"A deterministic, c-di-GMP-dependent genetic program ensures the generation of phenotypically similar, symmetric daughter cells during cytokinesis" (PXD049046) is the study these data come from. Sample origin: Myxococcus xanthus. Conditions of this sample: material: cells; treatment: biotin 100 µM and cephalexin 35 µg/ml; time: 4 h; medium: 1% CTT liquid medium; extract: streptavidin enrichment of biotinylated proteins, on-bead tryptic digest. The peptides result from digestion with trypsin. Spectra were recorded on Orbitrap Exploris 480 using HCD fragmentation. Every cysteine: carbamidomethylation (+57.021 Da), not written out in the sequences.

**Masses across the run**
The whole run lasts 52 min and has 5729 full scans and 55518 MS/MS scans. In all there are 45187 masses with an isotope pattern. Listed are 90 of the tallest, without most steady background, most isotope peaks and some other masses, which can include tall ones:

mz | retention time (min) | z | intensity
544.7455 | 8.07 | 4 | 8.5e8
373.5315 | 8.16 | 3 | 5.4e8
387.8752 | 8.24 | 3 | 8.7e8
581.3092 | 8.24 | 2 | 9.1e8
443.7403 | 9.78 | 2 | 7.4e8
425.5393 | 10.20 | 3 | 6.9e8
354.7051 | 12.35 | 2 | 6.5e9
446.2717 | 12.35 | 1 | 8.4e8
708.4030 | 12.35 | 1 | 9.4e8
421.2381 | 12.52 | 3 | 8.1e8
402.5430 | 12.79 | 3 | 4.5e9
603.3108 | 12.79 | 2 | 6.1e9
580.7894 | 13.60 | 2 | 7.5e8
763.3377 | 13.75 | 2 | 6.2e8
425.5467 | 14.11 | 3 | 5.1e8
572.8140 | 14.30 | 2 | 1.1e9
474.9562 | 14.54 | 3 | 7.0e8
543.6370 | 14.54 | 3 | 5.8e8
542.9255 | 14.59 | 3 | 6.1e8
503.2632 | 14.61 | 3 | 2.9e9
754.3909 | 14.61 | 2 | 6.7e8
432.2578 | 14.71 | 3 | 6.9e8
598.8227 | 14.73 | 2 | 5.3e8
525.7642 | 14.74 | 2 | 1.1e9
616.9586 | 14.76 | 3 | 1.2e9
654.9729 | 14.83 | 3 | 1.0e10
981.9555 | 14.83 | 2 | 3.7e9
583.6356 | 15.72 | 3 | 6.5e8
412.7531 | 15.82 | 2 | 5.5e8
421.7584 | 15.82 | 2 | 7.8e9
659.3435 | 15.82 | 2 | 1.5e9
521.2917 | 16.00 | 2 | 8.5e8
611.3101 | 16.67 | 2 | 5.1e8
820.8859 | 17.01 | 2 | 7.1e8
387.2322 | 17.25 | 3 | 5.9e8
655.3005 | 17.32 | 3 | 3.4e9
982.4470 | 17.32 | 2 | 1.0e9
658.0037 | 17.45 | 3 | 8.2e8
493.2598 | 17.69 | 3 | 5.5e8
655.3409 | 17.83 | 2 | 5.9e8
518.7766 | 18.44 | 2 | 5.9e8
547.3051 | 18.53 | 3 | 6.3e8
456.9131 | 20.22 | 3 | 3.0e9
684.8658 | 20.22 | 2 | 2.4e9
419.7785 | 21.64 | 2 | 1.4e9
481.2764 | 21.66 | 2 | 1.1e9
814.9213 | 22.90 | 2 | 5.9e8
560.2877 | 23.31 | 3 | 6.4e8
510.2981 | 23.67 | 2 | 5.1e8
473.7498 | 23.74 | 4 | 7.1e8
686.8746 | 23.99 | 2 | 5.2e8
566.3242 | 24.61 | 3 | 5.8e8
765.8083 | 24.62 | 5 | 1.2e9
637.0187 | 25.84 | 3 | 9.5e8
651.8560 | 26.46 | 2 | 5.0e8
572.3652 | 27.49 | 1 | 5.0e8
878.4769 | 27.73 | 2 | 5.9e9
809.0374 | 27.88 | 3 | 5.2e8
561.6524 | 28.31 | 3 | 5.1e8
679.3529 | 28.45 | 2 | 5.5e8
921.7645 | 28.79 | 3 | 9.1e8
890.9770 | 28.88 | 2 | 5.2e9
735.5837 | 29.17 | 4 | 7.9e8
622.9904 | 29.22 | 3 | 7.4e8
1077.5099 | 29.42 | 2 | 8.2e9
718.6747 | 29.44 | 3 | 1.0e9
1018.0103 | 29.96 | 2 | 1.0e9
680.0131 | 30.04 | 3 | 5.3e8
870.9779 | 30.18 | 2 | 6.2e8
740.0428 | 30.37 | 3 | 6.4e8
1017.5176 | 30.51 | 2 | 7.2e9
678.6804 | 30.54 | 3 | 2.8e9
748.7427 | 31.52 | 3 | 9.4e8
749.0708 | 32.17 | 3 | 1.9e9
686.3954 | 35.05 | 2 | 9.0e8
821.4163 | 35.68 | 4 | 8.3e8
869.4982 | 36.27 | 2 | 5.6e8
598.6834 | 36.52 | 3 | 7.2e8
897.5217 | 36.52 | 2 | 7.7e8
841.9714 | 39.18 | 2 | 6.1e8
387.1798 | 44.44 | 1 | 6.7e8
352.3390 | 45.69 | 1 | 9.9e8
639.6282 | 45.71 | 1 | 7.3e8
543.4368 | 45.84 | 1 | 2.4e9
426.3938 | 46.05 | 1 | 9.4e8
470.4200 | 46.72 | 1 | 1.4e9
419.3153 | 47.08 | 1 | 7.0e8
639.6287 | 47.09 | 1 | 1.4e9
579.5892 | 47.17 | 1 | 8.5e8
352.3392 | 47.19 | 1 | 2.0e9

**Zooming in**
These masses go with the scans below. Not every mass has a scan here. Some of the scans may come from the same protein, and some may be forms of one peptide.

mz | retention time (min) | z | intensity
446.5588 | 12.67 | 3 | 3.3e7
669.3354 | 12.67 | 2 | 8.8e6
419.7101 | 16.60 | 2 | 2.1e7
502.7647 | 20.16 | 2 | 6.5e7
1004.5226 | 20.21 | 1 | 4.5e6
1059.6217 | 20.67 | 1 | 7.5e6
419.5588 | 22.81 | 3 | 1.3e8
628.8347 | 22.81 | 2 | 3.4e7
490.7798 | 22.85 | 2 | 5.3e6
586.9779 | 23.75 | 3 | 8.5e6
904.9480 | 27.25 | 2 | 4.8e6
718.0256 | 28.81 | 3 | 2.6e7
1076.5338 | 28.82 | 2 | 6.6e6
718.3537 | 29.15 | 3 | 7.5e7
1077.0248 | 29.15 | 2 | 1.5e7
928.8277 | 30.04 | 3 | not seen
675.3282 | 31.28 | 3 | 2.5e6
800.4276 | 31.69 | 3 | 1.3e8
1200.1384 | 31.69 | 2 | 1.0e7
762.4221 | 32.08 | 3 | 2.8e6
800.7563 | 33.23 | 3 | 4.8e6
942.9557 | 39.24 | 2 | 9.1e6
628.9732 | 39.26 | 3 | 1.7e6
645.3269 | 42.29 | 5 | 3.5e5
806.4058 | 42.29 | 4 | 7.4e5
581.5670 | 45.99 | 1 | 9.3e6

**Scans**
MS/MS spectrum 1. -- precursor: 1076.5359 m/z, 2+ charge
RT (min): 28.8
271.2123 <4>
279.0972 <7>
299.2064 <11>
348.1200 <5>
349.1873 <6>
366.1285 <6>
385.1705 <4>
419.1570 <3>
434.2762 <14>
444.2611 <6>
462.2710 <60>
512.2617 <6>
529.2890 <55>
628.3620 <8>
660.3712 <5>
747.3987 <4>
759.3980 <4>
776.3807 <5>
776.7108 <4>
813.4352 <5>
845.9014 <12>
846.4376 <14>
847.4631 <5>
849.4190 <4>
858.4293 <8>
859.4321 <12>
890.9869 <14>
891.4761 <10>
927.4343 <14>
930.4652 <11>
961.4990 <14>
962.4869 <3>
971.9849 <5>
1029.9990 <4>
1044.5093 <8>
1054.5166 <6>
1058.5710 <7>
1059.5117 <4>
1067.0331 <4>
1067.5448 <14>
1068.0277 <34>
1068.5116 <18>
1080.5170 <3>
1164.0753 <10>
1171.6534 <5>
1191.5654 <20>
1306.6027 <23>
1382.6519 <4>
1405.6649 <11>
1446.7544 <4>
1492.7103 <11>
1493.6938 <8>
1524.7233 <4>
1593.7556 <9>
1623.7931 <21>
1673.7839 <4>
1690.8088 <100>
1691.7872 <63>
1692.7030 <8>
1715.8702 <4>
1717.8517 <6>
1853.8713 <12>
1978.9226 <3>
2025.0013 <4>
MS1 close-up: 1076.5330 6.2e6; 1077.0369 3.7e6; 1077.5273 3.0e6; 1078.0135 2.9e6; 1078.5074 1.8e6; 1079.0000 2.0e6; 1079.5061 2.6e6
What it could be:
  KGIYPTSVDFNGNMVPAWR	almost certain
Fragment assignments: a3+ at 271.2123, b3+ at 299.2064, a4+ at 434.2762, b4-H2O+ at 444.2611, b4+ at 462.2710, y4-NH3+ at 512.2617, y4+ at 529.2890, y5+ at 628.3620, b6+ at 660.3712, b7+ at 747.3987, y6+ at 759.3980, y15++ at 845.9014, y16++ at 927.4343, y8+ at 930.4652, b9+ at 961.4990, y9+ at 1044.5093, precursor-H2O++ at 1067.5448, precursor-NH3++ at 1068.0277, y10+ at 1191.5654, y11+ at 1306.6027, y12+ at 1405.6649, y13+ at 1492.7103, b14+ at 1524.7233, y14+ at 1593.7556, b15+ at 1623.7931, y15-NH3+ at 1673.7839, y15+ at 1690.8088, y16+ at 1853.8713

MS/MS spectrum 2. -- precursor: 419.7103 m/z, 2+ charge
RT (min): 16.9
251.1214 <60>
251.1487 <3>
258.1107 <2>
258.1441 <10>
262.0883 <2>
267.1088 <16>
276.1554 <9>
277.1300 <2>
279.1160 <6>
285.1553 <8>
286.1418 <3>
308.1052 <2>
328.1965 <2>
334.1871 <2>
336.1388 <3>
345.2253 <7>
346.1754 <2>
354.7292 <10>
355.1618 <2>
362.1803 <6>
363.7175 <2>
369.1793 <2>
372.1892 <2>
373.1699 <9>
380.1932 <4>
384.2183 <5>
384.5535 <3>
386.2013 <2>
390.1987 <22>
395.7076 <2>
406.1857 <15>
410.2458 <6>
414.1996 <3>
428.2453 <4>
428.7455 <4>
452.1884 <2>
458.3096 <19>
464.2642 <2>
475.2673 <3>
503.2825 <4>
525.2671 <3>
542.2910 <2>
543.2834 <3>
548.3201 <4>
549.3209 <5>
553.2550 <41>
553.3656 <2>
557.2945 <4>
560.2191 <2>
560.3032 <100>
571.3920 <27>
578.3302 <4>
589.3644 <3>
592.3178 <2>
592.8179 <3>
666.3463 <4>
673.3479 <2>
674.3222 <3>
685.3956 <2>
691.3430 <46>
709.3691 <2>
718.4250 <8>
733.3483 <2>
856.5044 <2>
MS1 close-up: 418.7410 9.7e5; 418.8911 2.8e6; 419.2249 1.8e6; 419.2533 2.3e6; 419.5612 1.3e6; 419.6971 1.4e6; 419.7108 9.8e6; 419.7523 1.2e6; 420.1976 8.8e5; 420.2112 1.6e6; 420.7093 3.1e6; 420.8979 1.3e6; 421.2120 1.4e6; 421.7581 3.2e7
What it could be:
  FMGINEK	almost certain
Fragment assignments: a2+ at 251.1214, y2-H2O+ at 258.1441, y2+ at 276.1554, b2+ at 279.1160, int. GIN at 285.1553, b3+ at 336.1388, y6++ at 346.1754, y3-H2O+ at 372.1892, y3-NH3+ at 373.1699, y3+ at 390.1987, int. GINE at 414.1996, y4+ at 503.2825, y5-H2O+ at 542.2910, y5+ at 560.3032, y6-NH3+ at 674.3222, y6+ at 691.3430

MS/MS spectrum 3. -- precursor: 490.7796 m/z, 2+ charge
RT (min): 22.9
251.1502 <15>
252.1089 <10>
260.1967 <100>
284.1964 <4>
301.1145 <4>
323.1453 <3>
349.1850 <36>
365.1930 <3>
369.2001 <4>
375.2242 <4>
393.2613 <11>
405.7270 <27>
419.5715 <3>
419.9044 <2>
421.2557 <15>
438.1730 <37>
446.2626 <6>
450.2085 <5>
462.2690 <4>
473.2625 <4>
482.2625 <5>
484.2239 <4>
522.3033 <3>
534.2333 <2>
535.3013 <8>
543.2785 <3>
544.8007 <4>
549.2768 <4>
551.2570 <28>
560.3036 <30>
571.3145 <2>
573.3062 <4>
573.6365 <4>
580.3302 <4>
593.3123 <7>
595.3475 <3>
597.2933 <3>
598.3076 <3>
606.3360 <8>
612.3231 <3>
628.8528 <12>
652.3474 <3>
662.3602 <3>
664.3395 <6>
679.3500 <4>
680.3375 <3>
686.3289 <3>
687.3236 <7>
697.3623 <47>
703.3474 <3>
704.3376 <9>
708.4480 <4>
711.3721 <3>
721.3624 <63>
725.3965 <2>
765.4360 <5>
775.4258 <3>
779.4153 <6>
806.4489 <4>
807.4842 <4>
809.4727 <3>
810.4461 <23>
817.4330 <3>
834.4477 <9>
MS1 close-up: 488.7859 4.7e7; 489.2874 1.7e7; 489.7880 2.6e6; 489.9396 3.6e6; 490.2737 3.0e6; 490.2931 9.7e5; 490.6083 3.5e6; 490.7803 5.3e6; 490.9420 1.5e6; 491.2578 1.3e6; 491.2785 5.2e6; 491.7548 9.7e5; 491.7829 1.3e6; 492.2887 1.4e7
What it could be:
  GLLHNADLK	almost certain
Fragment assignments: int. LH at 251.1502, int. HN at 252.1089, y2+ at 260.1967, b3+ at 284.1964, int. NAD at 301.1145, int. HNA at 323.1453, y6++ at 349.1850, int. LHN at 365.1930, y3+ at 375.2242, a4+ at 393.2613, y7++ at 405.7270, b4+ at 421.2557, int. HNAD at 438.1730, y4+ at 446.2626, y8++ at 462.2690, precursor-NH3++ at 482.2625, b5+ at 535.3013, y5-NH3+ at 543.2785, y5+ at 560.3036, b6+ at 606.3360, y6-H2O+ at 679.3500, y6-NH3+ at 680.3375, y6+ at 697.3623, b7-H2O+ at 703.3474, b7-NH3+ at 704.3376, b7+ at 721.3624, a8+ at 806.4489, y7+ at 810.4461, b8+ at 834.4477

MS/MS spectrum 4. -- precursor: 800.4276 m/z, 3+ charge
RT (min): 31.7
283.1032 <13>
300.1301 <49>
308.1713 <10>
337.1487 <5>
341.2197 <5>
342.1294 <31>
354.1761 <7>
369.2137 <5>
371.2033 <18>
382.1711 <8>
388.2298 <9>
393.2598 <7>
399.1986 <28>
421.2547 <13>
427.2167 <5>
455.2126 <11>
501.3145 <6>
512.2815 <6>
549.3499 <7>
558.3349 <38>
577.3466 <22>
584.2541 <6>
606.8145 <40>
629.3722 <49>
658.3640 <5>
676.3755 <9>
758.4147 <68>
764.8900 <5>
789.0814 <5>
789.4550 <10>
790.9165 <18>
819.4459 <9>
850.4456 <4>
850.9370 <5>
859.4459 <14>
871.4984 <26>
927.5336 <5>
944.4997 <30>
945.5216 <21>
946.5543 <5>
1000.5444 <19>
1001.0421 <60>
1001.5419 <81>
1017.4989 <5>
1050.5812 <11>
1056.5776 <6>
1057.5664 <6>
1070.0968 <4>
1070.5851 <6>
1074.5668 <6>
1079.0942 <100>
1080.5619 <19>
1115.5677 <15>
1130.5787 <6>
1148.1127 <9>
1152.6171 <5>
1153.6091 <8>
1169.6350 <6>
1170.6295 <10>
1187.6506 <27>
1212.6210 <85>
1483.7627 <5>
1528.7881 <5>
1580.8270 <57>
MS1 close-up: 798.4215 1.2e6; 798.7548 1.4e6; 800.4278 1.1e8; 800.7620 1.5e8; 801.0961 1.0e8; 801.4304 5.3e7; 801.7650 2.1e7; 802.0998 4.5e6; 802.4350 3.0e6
What it could be:
  NQGVIGLHPGTIPDEIEAGLNVR	almost certain
Fragment assignments: b3-NH3+ at 283.1032, b3+ at 300.1301, int. GLH at 308.1713, int. PDE at 342.1294, int. PGTI at 369.2137, y3-NH3+ at 371.2033, b4-NH3+ at 382.1711, y3+ at 388.2298, b4+ at 399.1986, int. IGLH at 421.2547, int. TIPD at 427.2167, int. IPDE at 455.2126, y4+ at 501.3145, b5+ at 512.2815, y5+ at 558.3349, int. PDEIE at 584.2541, y11++ at 606.8145, y6+ at 629.3722, y7+ at 758.4147, b15++ at 764.8900, y15++ at 790.9165, b8+ at 819.4459, y16-H2O++ at 850.4456, y16-NH3++ at 850.9370, y16++ at 859.4459, y8+ at 871.4984, y18++ at 944.4997, y9+ at 1000.5444, y19++ at 1001.0421, y19++ M+1 at 1001.5419, y20++ at 1050.5812, b11+ at 1074.5668, y21++ at 1079.0942, y10+ at 1115.5677, b12-H2O+ at 1169.6350, b12-NH3+ at 1170.6295, b12+ at 1187.6506, y11+ at 1212.6210, y14+ at 1483.7627, y15+ at 1580.8270

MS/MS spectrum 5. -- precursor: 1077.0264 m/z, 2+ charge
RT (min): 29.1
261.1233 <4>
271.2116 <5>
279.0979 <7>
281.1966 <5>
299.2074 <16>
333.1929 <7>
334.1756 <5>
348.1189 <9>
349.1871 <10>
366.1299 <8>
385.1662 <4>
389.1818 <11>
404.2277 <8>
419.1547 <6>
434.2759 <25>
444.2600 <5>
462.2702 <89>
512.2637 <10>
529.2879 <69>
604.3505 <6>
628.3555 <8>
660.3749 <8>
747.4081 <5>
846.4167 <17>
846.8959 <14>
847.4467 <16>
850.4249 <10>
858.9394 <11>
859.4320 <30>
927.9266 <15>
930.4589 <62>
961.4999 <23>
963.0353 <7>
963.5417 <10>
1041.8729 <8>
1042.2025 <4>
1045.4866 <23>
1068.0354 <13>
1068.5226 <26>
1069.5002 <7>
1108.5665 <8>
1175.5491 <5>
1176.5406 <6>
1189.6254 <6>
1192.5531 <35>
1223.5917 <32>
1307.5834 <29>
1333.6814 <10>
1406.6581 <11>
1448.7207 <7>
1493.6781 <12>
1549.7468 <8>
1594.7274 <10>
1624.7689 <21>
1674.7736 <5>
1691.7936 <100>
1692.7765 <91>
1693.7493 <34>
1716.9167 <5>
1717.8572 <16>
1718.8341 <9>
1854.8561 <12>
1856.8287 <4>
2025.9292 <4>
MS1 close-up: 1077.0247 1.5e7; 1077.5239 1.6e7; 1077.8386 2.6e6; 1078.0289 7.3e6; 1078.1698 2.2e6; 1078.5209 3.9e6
Against scan 1, this peptide measures about 0.98 Da heavier. Shared peaks include that scan's b3+, b4+, b6+, b7+, b9+, y4+, y5+ and y8+. Moved by the same mass: scan 1's b15+ to 1624.7689, y9+ to 1045.4866, y10+ to 1192.5531, y11+ to 1307.5834, y12+ to 1406.6581.
What it could be:
  KGIYPTSVDFN[+0.9840]GNMVPAWR	almost certain
Fragment assignments: int. YP at 261.1233, a3+ at 271.2116, b3-H2O+ at 281.1966, b3+ at 299.2074, int. GIY at 334.1756, a4+ at 434.2759, b4-H2O+ at 444.2600, b4+ at 462.2702, y4-NH3+ at 512.2637, y4+ at 529.2879, y5+ at 628.3555, b6+ at 660.3749, b7+ at 747.4081, y16++ at 927.9266, y8+ at 930.4589, b9+ at 961.4999, y9+ at 1045.4866, precursor-NH3++ at 1068.5226, b10+ at 1108.5665, y10+ at 1192.5531, b11+ at 1223.5917, y11+ at 1307.5834, y12+ at 1406.6581, y13+ at 1493.6781, y14+ at 1594.7274, b15+ at 1624.7689, y15-NH3+ at 1674.7736, y15+ at 1691.7936, y16+ at 1854.8561

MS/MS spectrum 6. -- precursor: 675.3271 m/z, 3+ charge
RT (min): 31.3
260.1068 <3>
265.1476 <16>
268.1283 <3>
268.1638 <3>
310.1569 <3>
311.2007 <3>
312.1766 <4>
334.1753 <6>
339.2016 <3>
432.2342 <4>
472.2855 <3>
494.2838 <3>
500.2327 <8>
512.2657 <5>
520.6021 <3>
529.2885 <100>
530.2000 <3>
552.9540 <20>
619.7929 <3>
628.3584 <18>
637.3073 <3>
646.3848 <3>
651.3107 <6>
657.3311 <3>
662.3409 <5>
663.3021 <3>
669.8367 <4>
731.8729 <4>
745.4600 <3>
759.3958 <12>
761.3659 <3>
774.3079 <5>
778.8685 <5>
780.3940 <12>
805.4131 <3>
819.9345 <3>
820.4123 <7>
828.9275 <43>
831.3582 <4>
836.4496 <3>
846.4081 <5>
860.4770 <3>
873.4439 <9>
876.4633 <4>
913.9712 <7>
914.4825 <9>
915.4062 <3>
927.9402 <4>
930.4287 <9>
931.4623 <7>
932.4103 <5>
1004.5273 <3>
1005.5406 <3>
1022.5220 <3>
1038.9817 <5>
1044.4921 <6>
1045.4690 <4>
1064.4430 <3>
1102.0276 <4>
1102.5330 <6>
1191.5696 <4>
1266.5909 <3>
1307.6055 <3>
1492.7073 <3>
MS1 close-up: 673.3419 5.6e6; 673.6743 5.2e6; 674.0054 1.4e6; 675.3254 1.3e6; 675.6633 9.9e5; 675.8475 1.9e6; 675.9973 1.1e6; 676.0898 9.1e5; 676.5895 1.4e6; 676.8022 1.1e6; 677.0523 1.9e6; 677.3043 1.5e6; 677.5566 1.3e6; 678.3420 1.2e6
Against scan 1, the neutral mass is about 128.10 Da lighter. Shared peaks include that scan's y4+, y5+, y6+, y9+, y10+ and y13+. Moved by the same mass: scan 1's b4+ to 334.1753 (b3+ here).
What it could be:
  GIYPTSVDFNGNMVPAWR	almost certain
Fragment assignments: y4++ at 265.1476, int. VPA at 268.1638, b3+ at 334.1753, y3+ at 432.2342, int. PTSVD at 500.2327, y4-NH3+ at 512.2657, y4+ at 529.2885, y5+ at 628.3584, y6+ at 759.3958, y7+ at 873.4439, y9+ at 1044.4921, y10+ at 1191.5696, y13+ at 1492.7073

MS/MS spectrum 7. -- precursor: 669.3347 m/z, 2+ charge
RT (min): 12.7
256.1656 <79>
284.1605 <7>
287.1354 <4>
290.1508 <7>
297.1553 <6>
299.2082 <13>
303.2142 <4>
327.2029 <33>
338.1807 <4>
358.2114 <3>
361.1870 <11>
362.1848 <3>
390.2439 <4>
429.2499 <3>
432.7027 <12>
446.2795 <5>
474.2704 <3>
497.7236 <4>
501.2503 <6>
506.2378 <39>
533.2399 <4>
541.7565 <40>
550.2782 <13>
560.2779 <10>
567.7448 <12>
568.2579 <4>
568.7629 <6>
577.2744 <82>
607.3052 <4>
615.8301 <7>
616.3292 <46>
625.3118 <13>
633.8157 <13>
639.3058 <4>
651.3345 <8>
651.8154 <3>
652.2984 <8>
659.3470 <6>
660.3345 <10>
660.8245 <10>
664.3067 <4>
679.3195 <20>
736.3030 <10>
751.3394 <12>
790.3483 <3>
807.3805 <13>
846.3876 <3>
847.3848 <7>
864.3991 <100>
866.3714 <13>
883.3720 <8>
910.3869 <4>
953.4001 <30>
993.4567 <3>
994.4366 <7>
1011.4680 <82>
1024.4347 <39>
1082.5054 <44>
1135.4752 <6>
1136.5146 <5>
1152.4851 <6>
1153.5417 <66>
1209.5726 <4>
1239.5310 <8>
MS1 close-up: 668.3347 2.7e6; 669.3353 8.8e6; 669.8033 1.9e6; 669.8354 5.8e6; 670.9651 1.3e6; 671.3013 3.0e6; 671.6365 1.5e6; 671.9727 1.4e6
What it could be:
  AIAAFGQECSRK	almost certain
Fragment assignments: b3+ at 256.1656, int. AAF at 290.1508, a4+ at 299.2082, y2+ at 303.2142, b4+ at 327.2029, y3+ at 390.2439, y7++ at 432.7027, a5+ at 446.2795, b5+ at 474.2704, y8-NH3++ at 497.7236, y8++ at 506.2378, y9++ at 541.7565, y4+ at 550.2782, y10-NH3++ at 568.7629, y10++ at 577.2744, y11++ at 633.8157, b7+ at 659.3470, precursor-H2O++ at 660.3345, precursor-NH3++ at 660.8245, y5+ at 679.3195, y6-NH3+ at 790.3483, y6+ at 807.3805, y7-H2O+ at 846.3876, y7+ at 864.3991, y8-H2O+ at 993.4567, y8-NH3+ at 994.4366, y8+ at 1011.4680, y9+ at 1082.5054, y10-NH3+ at 1136.5146, y10+ at 1153.5417

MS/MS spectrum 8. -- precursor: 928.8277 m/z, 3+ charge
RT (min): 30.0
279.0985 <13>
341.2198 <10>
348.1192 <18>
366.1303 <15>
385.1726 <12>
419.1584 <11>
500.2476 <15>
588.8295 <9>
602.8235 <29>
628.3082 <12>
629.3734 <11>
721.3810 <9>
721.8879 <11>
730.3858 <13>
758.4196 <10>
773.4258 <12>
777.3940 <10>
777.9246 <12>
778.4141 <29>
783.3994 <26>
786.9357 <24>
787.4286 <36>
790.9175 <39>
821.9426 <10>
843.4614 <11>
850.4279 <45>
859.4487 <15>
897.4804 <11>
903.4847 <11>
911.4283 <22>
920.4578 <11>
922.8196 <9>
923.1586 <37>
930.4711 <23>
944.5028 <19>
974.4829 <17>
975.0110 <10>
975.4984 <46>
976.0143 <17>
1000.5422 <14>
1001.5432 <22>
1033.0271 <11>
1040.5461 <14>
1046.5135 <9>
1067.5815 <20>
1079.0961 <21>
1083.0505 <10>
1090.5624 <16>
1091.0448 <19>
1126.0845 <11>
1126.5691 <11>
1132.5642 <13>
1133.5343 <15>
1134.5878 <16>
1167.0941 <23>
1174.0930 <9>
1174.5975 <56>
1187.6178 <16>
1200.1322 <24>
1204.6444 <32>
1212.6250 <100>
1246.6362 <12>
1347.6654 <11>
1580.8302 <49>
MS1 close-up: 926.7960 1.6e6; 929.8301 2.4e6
Against scan 4, this peptide measures about 385.20 Da heavier. Recurring here: that scan's y7+, y9+, y11+, y15+, y15++, y16++, y18++ and y21++. Shifted by that mass: that scan's b5+ to 897.4804 (b9+ here), b8+ to 1204.6444 (b12+ here).
What it could be:
  AGEKNQGVIGLHPGTIPDEIEAGLNVR	highly likely
Fragment assignments: b5+ at 500.2476, b12++ at 602.8235, b6+ at 628.3082, y6+ at 629.3734, b15-H2O++ at 721.3810, b15-H2O++ M+1 at 721.8879, b15++ at 730.3858, y7+ at 758.4196, b16-H2O++ at 777.9246, b16-NH3++ at 778.4141, b16++ at 786.9357, y15++ at 790.9175, y16++ at 859.4487, b9+ at 897.4804, precursor-H2O+++ at 922.8196, precursor-NH3+++ at 923.1586, y18++ at 944.5028, y9+ at 1000.5422, b11+ at 1067.5815, y21++ at 1079.0961, b12-NH3+ at 1187.6178, y23++ at 1200.1322, b12+ at 1204.6444, y11+ at 1212.6250, y15+ at 1580.8302

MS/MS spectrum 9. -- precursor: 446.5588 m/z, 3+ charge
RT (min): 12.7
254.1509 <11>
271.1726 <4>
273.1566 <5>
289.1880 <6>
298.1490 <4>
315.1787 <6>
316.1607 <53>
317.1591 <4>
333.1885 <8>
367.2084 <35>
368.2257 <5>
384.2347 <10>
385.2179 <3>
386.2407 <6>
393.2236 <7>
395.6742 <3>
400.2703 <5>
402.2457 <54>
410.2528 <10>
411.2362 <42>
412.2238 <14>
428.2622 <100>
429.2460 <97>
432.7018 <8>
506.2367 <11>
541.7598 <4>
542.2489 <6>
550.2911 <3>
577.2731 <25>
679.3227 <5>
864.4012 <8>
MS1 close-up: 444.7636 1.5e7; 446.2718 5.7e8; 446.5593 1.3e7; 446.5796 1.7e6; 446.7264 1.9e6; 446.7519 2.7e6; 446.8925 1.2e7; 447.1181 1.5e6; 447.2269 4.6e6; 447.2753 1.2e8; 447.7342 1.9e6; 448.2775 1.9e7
The same neutral mass as scan 7, at another charge and at about the same time. The peaks in common include that scan's y5+, y7+, y7++, y8++, y9++ and y10++.
What it could be:
  AIAAFGQECSRK	highly likely
Fragment assignments: y6-NH3++ at 395.6742, y7++ at 432.7018, y8++ at 506.2367, y9++ at 541.7598, y10++ at 577.2731, y5+ at 679.3227, y7+ at 864.4012

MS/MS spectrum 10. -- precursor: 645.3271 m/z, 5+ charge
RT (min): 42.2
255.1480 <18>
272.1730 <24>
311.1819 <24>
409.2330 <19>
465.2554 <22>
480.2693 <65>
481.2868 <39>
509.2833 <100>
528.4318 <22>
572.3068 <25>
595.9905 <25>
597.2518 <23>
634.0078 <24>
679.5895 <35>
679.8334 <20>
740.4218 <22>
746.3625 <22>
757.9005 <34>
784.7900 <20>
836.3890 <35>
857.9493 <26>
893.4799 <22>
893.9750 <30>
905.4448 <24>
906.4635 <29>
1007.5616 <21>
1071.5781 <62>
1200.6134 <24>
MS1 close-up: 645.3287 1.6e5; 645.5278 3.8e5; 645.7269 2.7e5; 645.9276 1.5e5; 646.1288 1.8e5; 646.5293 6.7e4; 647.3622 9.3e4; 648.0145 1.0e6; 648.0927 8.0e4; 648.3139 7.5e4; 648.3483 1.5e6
What it could be:
  RGPPTPDDMDELLATVWKEPSFFLAHPR	highly likely
Fragment assignments: b5++ at 255.1480, y2+ at 272.1730, b3+ at 311.1819, y3+ at 409.2330, y4+ at 480.2693, a5+ at 481.2868, b5+ at 509.2833, y14+++ at 572.3068, y15+++ at 595.9905, b11-H2O++ at 597.2518, y6+ at 740.4218, y12++ at 757.9005, b8+ at 836.3890, y14++ at 857.9493, y15++ at 893.4799, y15++ M+1 at 893.9750, y23+++ at 905.4448, y9+ at 1071.5781, y10+ at 1200.6134

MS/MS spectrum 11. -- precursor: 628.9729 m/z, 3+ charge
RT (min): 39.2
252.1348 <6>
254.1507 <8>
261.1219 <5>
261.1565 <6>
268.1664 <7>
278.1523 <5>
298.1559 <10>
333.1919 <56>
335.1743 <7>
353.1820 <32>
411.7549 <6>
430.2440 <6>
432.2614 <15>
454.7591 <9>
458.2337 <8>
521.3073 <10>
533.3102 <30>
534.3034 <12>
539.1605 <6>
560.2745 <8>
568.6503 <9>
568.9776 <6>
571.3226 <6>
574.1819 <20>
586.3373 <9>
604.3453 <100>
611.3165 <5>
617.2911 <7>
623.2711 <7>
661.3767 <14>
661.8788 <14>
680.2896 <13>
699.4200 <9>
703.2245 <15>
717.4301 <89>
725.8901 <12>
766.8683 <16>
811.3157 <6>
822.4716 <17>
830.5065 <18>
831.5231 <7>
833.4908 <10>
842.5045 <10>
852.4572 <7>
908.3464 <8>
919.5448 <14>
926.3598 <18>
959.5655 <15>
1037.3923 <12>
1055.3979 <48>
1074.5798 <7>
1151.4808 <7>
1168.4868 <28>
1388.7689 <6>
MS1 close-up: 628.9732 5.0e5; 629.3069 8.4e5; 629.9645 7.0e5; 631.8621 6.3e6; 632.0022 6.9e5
What it could be:
  GPPTPDDMDELLATVWK	almost certain
Fragment assignments: b3+ at 252.1348, y2+ at 333.1919, b4-H2O+ at 335.1743, b4+ at 353.1820, y3+ at 432.2614, y4+ at 533.3102, int. PDDMD at 574.1819, y5-H2O+ at 586.3373, y5+ at 604.3453, int. PPTPDD at 623.2711, b7+ at 680.2896, y6-H2O+ at 699.4200, int. PDDMDE at 703.2245, y6+ at 717.4301, y13++ at 766.8683, y7+ at 830.5065, b9-H2O+ at 908.3464, b9+ at 926.3598, y8+ at 959.5655, b10-H2O+ at 1037.3923, b10+ at 1055.3979, y9+ at 1074.5798, b11+ at 1168.4868

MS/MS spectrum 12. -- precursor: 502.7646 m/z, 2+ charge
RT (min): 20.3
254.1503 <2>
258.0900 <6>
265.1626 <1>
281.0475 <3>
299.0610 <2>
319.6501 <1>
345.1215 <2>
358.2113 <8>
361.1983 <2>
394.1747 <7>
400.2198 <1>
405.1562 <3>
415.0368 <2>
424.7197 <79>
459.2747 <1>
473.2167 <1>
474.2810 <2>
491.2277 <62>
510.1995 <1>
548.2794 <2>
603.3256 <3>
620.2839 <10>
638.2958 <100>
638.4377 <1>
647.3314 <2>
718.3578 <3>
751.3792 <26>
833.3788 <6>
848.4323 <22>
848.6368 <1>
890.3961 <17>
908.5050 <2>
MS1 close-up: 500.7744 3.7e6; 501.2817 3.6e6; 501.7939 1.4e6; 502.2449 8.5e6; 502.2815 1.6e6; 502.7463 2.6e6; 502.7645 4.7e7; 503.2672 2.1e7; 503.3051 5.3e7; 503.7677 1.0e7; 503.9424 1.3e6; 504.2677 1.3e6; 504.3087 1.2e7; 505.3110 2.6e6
What it could be:
  GVPIFPCSK	almost certain
Fragment assignments: b3+ at 254.1503, int. PC at 258.0900, y5++ at 319.6501, int. PCS at 345.1215, int. PIF at 358.2113, y3+ at 394.1747, int. FPC at 405.1562, y7++ at 424.7197, y4-H2O+ at 473.2167, y4+ at 491.2277, y5-H2O+ at 620.2839, y5+ at 638.2958, y6+ at 751.3792, y7+ at 848.4323
Looks chimeric with: LGDDELWR, charge 2, m/z 502.25; its peaks: y2+ at 361.1983, y3+ at 474.2810, y4+ at 603.3256, y6+ at 833.3788, y7+ at 890.3961

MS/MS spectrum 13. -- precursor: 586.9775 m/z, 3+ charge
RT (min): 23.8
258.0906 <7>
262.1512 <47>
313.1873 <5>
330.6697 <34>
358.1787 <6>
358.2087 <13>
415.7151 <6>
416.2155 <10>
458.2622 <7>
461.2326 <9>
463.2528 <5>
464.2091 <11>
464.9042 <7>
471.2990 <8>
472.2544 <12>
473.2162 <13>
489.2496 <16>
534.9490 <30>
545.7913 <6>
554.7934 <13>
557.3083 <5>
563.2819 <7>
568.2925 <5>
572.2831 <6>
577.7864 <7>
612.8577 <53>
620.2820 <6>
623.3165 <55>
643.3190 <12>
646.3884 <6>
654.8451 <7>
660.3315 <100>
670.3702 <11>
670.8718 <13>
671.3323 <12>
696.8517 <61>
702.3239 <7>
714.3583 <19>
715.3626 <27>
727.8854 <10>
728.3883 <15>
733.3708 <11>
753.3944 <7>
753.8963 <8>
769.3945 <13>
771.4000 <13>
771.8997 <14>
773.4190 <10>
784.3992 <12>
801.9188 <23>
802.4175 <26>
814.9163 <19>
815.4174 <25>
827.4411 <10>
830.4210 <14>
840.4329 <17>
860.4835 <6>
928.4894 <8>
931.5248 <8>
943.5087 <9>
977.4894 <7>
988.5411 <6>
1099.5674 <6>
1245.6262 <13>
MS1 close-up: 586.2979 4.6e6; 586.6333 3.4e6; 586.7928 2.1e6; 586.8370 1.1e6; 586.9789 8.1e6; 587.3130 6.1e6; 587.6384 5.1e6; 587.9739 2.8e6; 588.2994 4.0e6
Against scan 12, the neutral mass is about 754.40 Da heavier. Moved by the same mass, divided by the ion's charge: scan 12's y4+ to 1245.6262 (y11+ here), y5++ to 696.8517 (y12++ here), y7++ to 801.9188 (y14++ here).
What it could be:
  GVPIFPCSKIPVSDSR	almost certain
Fragment assignments: int. PC at 258.0906, y2+ at 262.1512, y6++ at 330.6697, y4+ at 464.2091, int. PCSK at 473.2162, int. CSKI at 489.2496, y14+++ at 534.9490, y5+ at 563.2819, y11++ at 623.3165, y6+ at 660.3315, y12++ at 696.8517, int. PIFPCS at 702.3239, y13++ at 753.3944, y13++ M+1 at 753.8963, y7+ at 773.4190, b15-NH3++ at 784.3992, y14++ at 801.9188, y14++ M+1 at 802.4175, y9+ at 988.5411, y11+ at 1245.6262

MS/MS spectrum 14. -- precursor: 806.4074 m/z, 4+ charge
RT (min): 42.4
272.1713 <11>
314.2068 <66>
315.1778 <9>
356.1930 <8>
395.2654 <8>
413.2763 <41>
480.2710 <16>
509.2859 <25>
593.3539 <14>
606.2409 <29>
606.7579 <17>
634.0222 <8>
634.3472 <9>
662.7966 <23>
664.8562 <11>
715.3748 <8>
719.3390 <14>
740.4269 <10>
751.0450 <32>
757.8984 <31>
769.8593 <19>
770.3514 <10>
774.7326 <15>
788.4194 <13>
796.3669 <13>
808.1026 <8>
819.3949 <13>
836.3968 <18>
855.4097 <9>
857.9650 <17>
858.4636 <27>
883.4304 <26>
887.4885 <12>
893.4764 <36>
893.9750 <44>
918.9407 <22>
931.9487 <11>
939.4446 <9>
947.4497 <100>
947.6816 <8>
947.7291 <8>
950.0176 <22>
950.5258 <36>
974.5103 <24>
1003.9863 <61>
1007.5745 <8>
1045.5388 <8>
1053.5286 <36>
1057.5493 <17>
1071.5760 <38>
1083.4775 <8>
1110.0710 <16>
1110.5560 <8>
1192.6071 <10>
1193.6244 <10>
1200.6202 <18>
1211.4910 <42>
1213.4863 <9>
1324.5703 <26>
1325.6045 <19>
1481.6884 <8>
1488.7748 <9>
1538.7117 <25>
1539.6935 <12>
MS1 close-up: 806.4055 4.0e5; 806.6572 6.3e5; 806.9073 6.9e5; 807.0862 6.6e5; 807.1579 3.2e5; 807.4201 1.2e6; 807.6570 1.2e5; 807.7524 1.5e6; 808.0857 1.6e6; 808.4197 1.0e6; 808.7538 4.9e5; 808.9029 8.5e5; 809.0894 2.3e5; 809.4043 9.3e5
The same neutral mass as scan 10, in a different charge state and at about the same time. Recurring here: that scan's y2+, y4+, y6+, y9+, y10+, y12++, y14++ and y15++.
What it could be:
  RGPPTPDDMDELLATVWKEPSFFLAHPR	almost certain
Fragment assignments: y2+ at 272.1713, y4+ at 480.2710, b5+ at 509.2859, y5+ at 593.3539, b12++ at 662.7966, y11++ at 664.8562, b13++ at 719.3390, y6+ at 740.4269, y12++ at 757.8984, b15-H2O++ at 796.3669, b8+ at 836.3968, y14++ at 857.9650, y14++ M+1 at 858.4636, y7+ at 887.4885, y15++ at 893.4764, y15++ M+1 at 893.9750, b17-NH3++ at 939.4446, y16++ at 950.0176, y16++ M+1 at 950.5258, y8+ at 974.5103, y9+ at 1071.5760, y10+ at 1200.6202, b11+ at 1211.4910, b12+ at 1324.5703
Looks chimeric with: SIIVLGAGAVGCEFASVFNHVGSK, charge 3, m/z 807.08; its peaks: b3+ at 314.2068, b4+ at 413.2763, y10+ at 1045.5388, y11+ at 1192.6071, y13+ at 1481.6884, y14+ at 1538.7117

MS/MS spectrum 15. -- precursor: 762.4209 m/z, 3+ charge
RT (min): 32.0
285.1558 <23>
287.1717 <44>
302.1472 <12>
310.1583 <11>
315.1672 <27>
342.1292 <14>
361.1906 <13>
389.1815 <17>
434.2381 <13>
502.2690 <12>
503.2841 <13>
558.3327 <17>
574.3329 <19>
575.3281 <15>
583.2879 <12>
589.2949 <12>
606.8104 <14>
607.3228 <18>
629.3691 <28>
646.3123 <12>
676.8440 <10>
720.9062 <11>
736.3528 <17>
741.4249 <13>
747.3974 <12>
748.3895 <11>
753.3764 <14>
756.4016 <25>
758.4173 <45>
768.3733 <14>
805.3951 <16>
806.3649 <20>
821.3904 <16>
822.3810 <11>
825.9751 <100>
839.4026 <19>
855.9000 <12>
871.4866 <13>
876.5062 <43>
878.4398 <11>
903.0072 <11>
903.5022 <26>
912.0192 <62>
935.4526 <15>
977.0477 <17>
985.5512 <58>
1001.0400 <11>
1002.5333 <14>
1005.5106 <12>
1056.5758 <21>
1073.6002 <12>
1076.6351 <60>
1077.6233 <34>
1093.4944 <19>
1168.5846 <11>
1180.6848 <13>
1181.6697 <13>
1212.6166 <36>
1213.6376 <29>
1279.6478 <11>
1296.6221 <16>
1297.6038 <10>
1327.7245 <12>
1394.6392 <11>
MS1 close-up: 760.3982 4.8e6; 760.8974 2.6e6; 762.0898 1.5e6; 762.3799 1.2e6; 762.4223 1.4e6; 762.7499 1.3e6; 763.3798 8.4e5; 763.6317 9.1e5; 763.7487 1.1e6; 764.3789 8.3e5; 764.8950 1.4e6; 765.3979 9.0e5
Relative to scan 4, the neutral mass is about 114.02 Da lighter. The peaks in common include that scan's y5+, y6+, y7+, y8+, y11+, y11++ and y19++.
What it could be:
  QGVIGLHPGTIPDEIEAGLNVR	highly likely
Fragment assignments: b3+ at 285.1558, y5+ at 558.3327, y11++ at 606.8104, y6+ at 629.3691, precursor-H2O+++ at 756.4016, y7+ at 758.4173, y8+ at 871.4866, y19++ at 1001.0400, b11-NH3+ at 1056.5758, b11+ at 1073.6002, y11+ at 1212.6166

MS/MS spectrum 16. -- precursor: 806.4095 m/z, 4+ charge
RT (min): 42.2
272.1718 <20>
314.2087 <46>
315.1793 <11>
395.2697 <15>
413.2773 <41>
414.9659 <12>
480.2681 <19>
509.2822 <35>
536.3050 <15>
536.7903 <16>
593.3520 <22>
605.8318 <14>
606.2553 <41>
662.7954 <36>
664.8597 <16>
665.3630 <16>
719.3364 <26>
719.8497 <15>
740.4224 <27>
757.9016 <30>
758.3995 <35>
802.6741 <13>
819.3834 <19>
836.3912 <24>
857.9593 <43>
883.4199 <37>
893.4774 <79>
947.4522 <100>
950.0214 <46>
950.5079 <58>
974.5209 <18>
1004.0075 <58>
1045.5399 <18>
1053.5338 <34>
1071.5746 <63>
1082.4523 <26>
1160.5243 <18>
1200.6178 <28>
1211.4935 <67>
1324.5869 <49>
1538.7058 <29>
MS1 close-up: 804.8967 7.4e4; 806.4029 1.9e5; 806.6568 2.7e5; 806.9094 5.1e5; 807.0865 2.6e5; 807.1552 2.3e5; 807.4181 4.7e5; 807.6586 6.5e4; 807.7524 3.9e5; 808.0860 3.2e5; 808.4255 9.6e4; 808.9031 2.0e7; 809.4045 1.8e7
The same precursor as scan 14 and at about the same time. Recurring here: scan 14's y8+, y9+, y10+, y11++, y12++, y14++, y15++ and y16++.
What it could be:
  RGPPTPDDMDELLATVWKEPSFFLAHPR	almost certain
Fragment assignments: y2+ at 272.1718, int. WK at 315.1793, y4+ at 480.2681, b5+ at 509.2822, y5+ at 593.3520, b11++ at 606.2553, b12++ at 662.7954, y11++ at 664.8597, y11++ M+1 at 665.3630, b13++ at 719.3364, y6+ at 740.4224, y12++ at 757.9016, y12++ M+1 at 758.3995, b8+ at 836.3912, y14++ at 857.9593, y15++ at 893.4774, y16++ at 950.0214, y8+ at 974.5209, y9+ at 1071.5746, b10+ at 1082.4523, y10+ at 1200.6178, b11+ at 1211.4935, b12+ at 1324.5869
Looks chimeric with: SIIVLGAGAVGCEFASVFNHVGSK, charge 3, m/z 807.08; its peaks: b3+ at 314.2087, b4+ at 413.2773, y10+ at 1045.5399, y14+ at 1538.7058

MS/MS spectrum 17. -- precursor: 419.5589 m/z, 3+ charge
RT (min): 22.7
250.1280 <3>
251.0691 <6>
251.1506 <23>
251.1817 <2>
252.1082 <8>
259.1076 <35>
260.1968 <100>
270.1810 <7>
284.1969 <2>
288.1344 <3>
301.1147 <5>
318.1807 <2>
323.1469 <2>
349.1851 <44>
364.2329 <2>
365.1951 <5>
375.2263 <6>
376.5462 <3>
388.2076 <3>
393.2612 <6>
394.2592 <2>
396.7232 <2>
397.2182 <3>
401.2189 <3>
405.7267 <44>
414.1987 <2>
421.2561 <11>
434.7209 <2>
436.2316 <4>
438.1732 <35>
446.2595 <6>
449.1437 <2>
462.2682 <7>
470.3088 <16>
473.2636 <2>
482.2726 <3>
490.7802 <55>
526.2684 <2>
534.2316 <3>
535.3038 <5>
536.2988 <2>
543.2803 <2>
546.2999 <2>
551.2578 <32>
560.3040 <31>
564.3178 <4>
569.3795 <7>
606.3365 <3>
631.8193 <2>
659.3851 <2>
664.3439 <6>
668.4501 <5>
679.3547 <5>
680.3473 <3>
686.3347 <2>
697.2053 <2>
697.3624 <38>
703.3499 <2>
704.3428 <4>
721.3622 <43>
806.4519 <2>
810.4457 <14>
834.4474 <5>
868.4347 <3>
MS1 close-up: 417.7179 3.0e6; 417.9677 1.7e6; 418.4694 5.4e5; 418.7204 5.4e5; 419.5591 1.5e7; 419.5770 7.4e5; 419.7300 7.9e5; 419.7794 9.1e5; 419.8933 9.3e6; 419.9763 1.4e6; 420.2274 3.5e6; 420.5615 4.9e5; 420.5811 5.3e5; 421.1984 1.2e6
Compared with scan 3, the neutral mass is about 276.11 Da heavier. Shared peaks include that scan's y2+, y3+, y4+, y7+, y7++ and y8++. Moved by the same mass: that scan's b3+ to 560.3040 (b5+ here), b4+ to 697.3624 (b6+ here).
What it could be:
  EFGLLHNADLK	almost certain
Fragment assignments: int. LH at 251.1506, int. HN at 252.1082, b2-H2O+ at 259.1076, y2+ at 260.1968, int. GLL at 284.1969, int. NAD at 301.1147, int. FGL at 318.1807, int. HNA at 323.1469, b6++ at 349.1851, int. LLH at 364.2329, int. LHN at 365.1951, y3+ at 375.2263, y10+++ at 376.5462, y7-H2O++ at 396.7232, y7-NH3++ at 397.2182, y7++ at 405.7267, int. NADL at 414.1987, int. GLLH at 421.2561, int. LHNA at 436.2316, int. HNAD at 438.1732, y4+ at 446.2595, y8++ at 462.2682, y9-NH3++ at 482.2726, y9++ at 490.7802, y5-NH3+ at 543.2803, b5+ at 560.3040, y10++ at 564.3178, b6-H2O+ at 679.3547, b6+ at 697.3624, y7+ at 810.4457

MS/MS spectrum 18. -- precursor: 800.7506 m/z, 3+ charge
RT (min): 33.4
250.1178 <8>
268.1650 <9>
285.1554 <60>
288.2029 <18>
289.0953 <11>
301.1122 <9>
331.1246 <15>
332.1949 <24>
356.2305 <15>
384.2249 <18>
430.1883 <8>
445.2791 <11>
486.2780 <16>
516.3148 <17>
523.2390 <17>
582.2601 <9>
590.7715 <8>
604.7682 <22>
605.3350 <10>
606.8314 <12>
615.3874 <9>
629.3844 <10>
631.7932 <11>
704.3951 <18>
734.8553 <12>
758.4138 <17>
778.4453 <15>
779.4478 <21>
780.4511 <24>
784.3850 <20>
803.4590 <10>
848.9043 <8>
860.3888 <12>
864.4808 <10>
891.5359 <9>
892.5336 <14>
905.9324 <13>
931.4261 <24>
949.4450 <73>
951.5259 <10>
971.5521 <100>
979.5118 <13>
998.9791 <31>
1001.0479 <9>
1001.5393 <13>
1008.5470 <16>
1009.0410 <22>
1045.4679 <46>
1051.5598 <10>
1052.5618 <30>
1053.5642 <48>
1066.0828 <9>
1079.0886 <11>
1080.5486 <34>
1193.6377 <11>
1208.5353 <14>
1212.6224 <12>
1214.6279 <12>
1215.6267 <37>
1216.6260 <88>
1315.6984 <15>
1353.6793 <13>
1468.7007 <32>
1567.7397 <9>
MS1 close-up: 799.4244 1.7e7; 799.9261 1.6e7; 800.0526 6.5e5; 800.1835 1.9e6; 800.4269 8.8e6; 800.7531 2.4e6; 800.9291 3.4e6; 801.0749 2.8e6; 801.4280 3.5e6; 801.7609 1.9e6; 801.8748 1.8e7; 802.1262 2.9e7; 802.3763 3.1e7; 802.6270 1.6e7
What it could be:
  N[+0.9840]QGVIGLHPGTIPDEIEAGLNVR	about even
Fragment assignments: b3+ at 301.1122, y6+ at 629.3844, y7+ at 758.4138, y19++ at 1001.0479, y21++ at 1079.0886, y11+ at 1212.6224

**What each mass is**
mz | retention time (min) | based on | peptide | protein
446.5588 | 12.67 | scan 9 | AIAAFGQECSRK | Cyclic nucleotide-binding domain protein (Q1CYZ6)
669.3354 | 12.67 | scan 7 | AIAAFGQECSRK | Cyclic nucleotide-binding domain protein (Q1CYZ6)
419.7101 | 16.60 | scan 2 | FMGINEK | Cyclic nucleotide-binding domain protein (Q1CYZ6)
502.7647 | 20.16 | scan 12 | GVPIFPCSK | Cyclic nucleotide-binding domain protein (Q1CYZ6)
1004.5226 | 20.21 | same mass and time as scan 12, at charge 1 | GVPIFPCSK | Cyclic nucleotide-binding domain protein (Q1CYZ6)
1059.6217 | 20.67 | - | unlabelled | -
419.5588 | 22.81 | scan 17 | EFGLLHNADLK | Cyclic nucleotide-binding domain protein (Q1CYZ6)
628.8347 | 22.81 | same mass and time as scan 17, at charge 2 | EFGLLHNADLK | Cyclic nucleotide-binding domain protein (Q1CYZ6)
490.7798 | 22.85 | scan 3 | GLLHNADLK | Cyclic nucleotide-binding domain protein (Q1CYZ6)
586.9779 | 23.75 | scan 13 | GVPIFPCSKIPVSDSR | Cyclic nucleotide-binding domain protein (Q1CYZ6)
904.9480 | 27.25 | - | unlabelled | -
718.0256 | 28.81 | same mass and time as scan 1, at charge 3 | KGIYPTSVDFNGNMVPAWR | Cyclic nucleotide-binding domain protein (Q1CYZ6)
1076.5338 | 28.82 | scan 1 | KGIYPTSVDFNGNMVPAWR | Cyclic nucleotide-binding domain protein (Q1CYZ6)
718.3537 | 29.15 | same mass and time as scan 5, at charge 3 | KGIYPTSVDFN[+0.9840]GNMVPAWR | Cyclic nucleotide-binding domain protein (Q1CYZ6)
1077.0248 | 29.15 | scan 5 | KGIYPTSVDFN[+0.9840]GNMVPAWR | Cyclic nucleotide-binding domain protein (Q1CYZ6)
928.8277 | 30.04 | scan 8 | AGEKNQGVIGLHPGTIPDEIEAGLNVR | Cyclic nucleotide-binding domain protein (Q1CYZ6)
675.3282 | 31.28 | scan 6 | GIYPTSVDFNGNMVPAWR | Cyclic nucleotide-binding domain protein (Q1CYZ6)
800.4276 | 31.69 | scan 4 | NQGVIGLHPGTIPDEIEAGLNVR | Cyclic nucleotide-binding domain protein (Q1CYZ6)
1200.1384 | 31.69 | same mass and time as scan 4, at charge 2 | NQGVIGLHPGTIPDEIEAGLNVR | Cyclic nucleotide-binding domain protein (Q1CYZ6)
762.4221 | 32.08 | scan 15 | QGVIGLHPGTIPDEIEAGLNVR | Cyclic nucleotide-binding domain protein (Q1CYZ6)
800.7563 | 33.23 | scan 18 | N[+0.9840]QGVIGLHPGTIPDEIEAGLNVR (only a guess) | Cyclic nucleotide-binding domain protein (Q1CYZ6), if the peptide is right
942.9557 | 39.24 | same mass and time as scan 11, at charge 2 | GPPTPDDMDELLATVWK | Cyclic nucleotide-binding domain protein (Q1CYZ6)
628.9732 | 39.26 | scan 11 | GPPTPDDMDELLATVWK | Cyclic nucleotide-binding domain protein (Q1CYZ6)
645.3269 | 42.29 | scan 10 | RGPPTPDDMDELLATVWKEPSFFLAHPR | Cyclic nucleotide-binding domain protein (Q1CYZ6)
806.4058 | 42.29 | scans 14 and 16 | RGPPTPDDMDELLATVWKEPSFFLAHPR | Cyclic nucleotide-binding domain protein (Q1CYZ6)
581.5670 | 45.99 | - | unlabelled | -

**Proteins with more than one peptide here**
- Scans 1, 2, 3, 4, 5, 6, 7, 8, 9, 10, 11, 12, 13, 14, 15, 16 and 17: 13 peptides of Cyclic nucleotide-binding domain protein (MXAN_6248, Q1CYZ6). These scans cover residues 304-314, 321-394 and 403-436 of its 469 residues. Scan 18 may belong here too.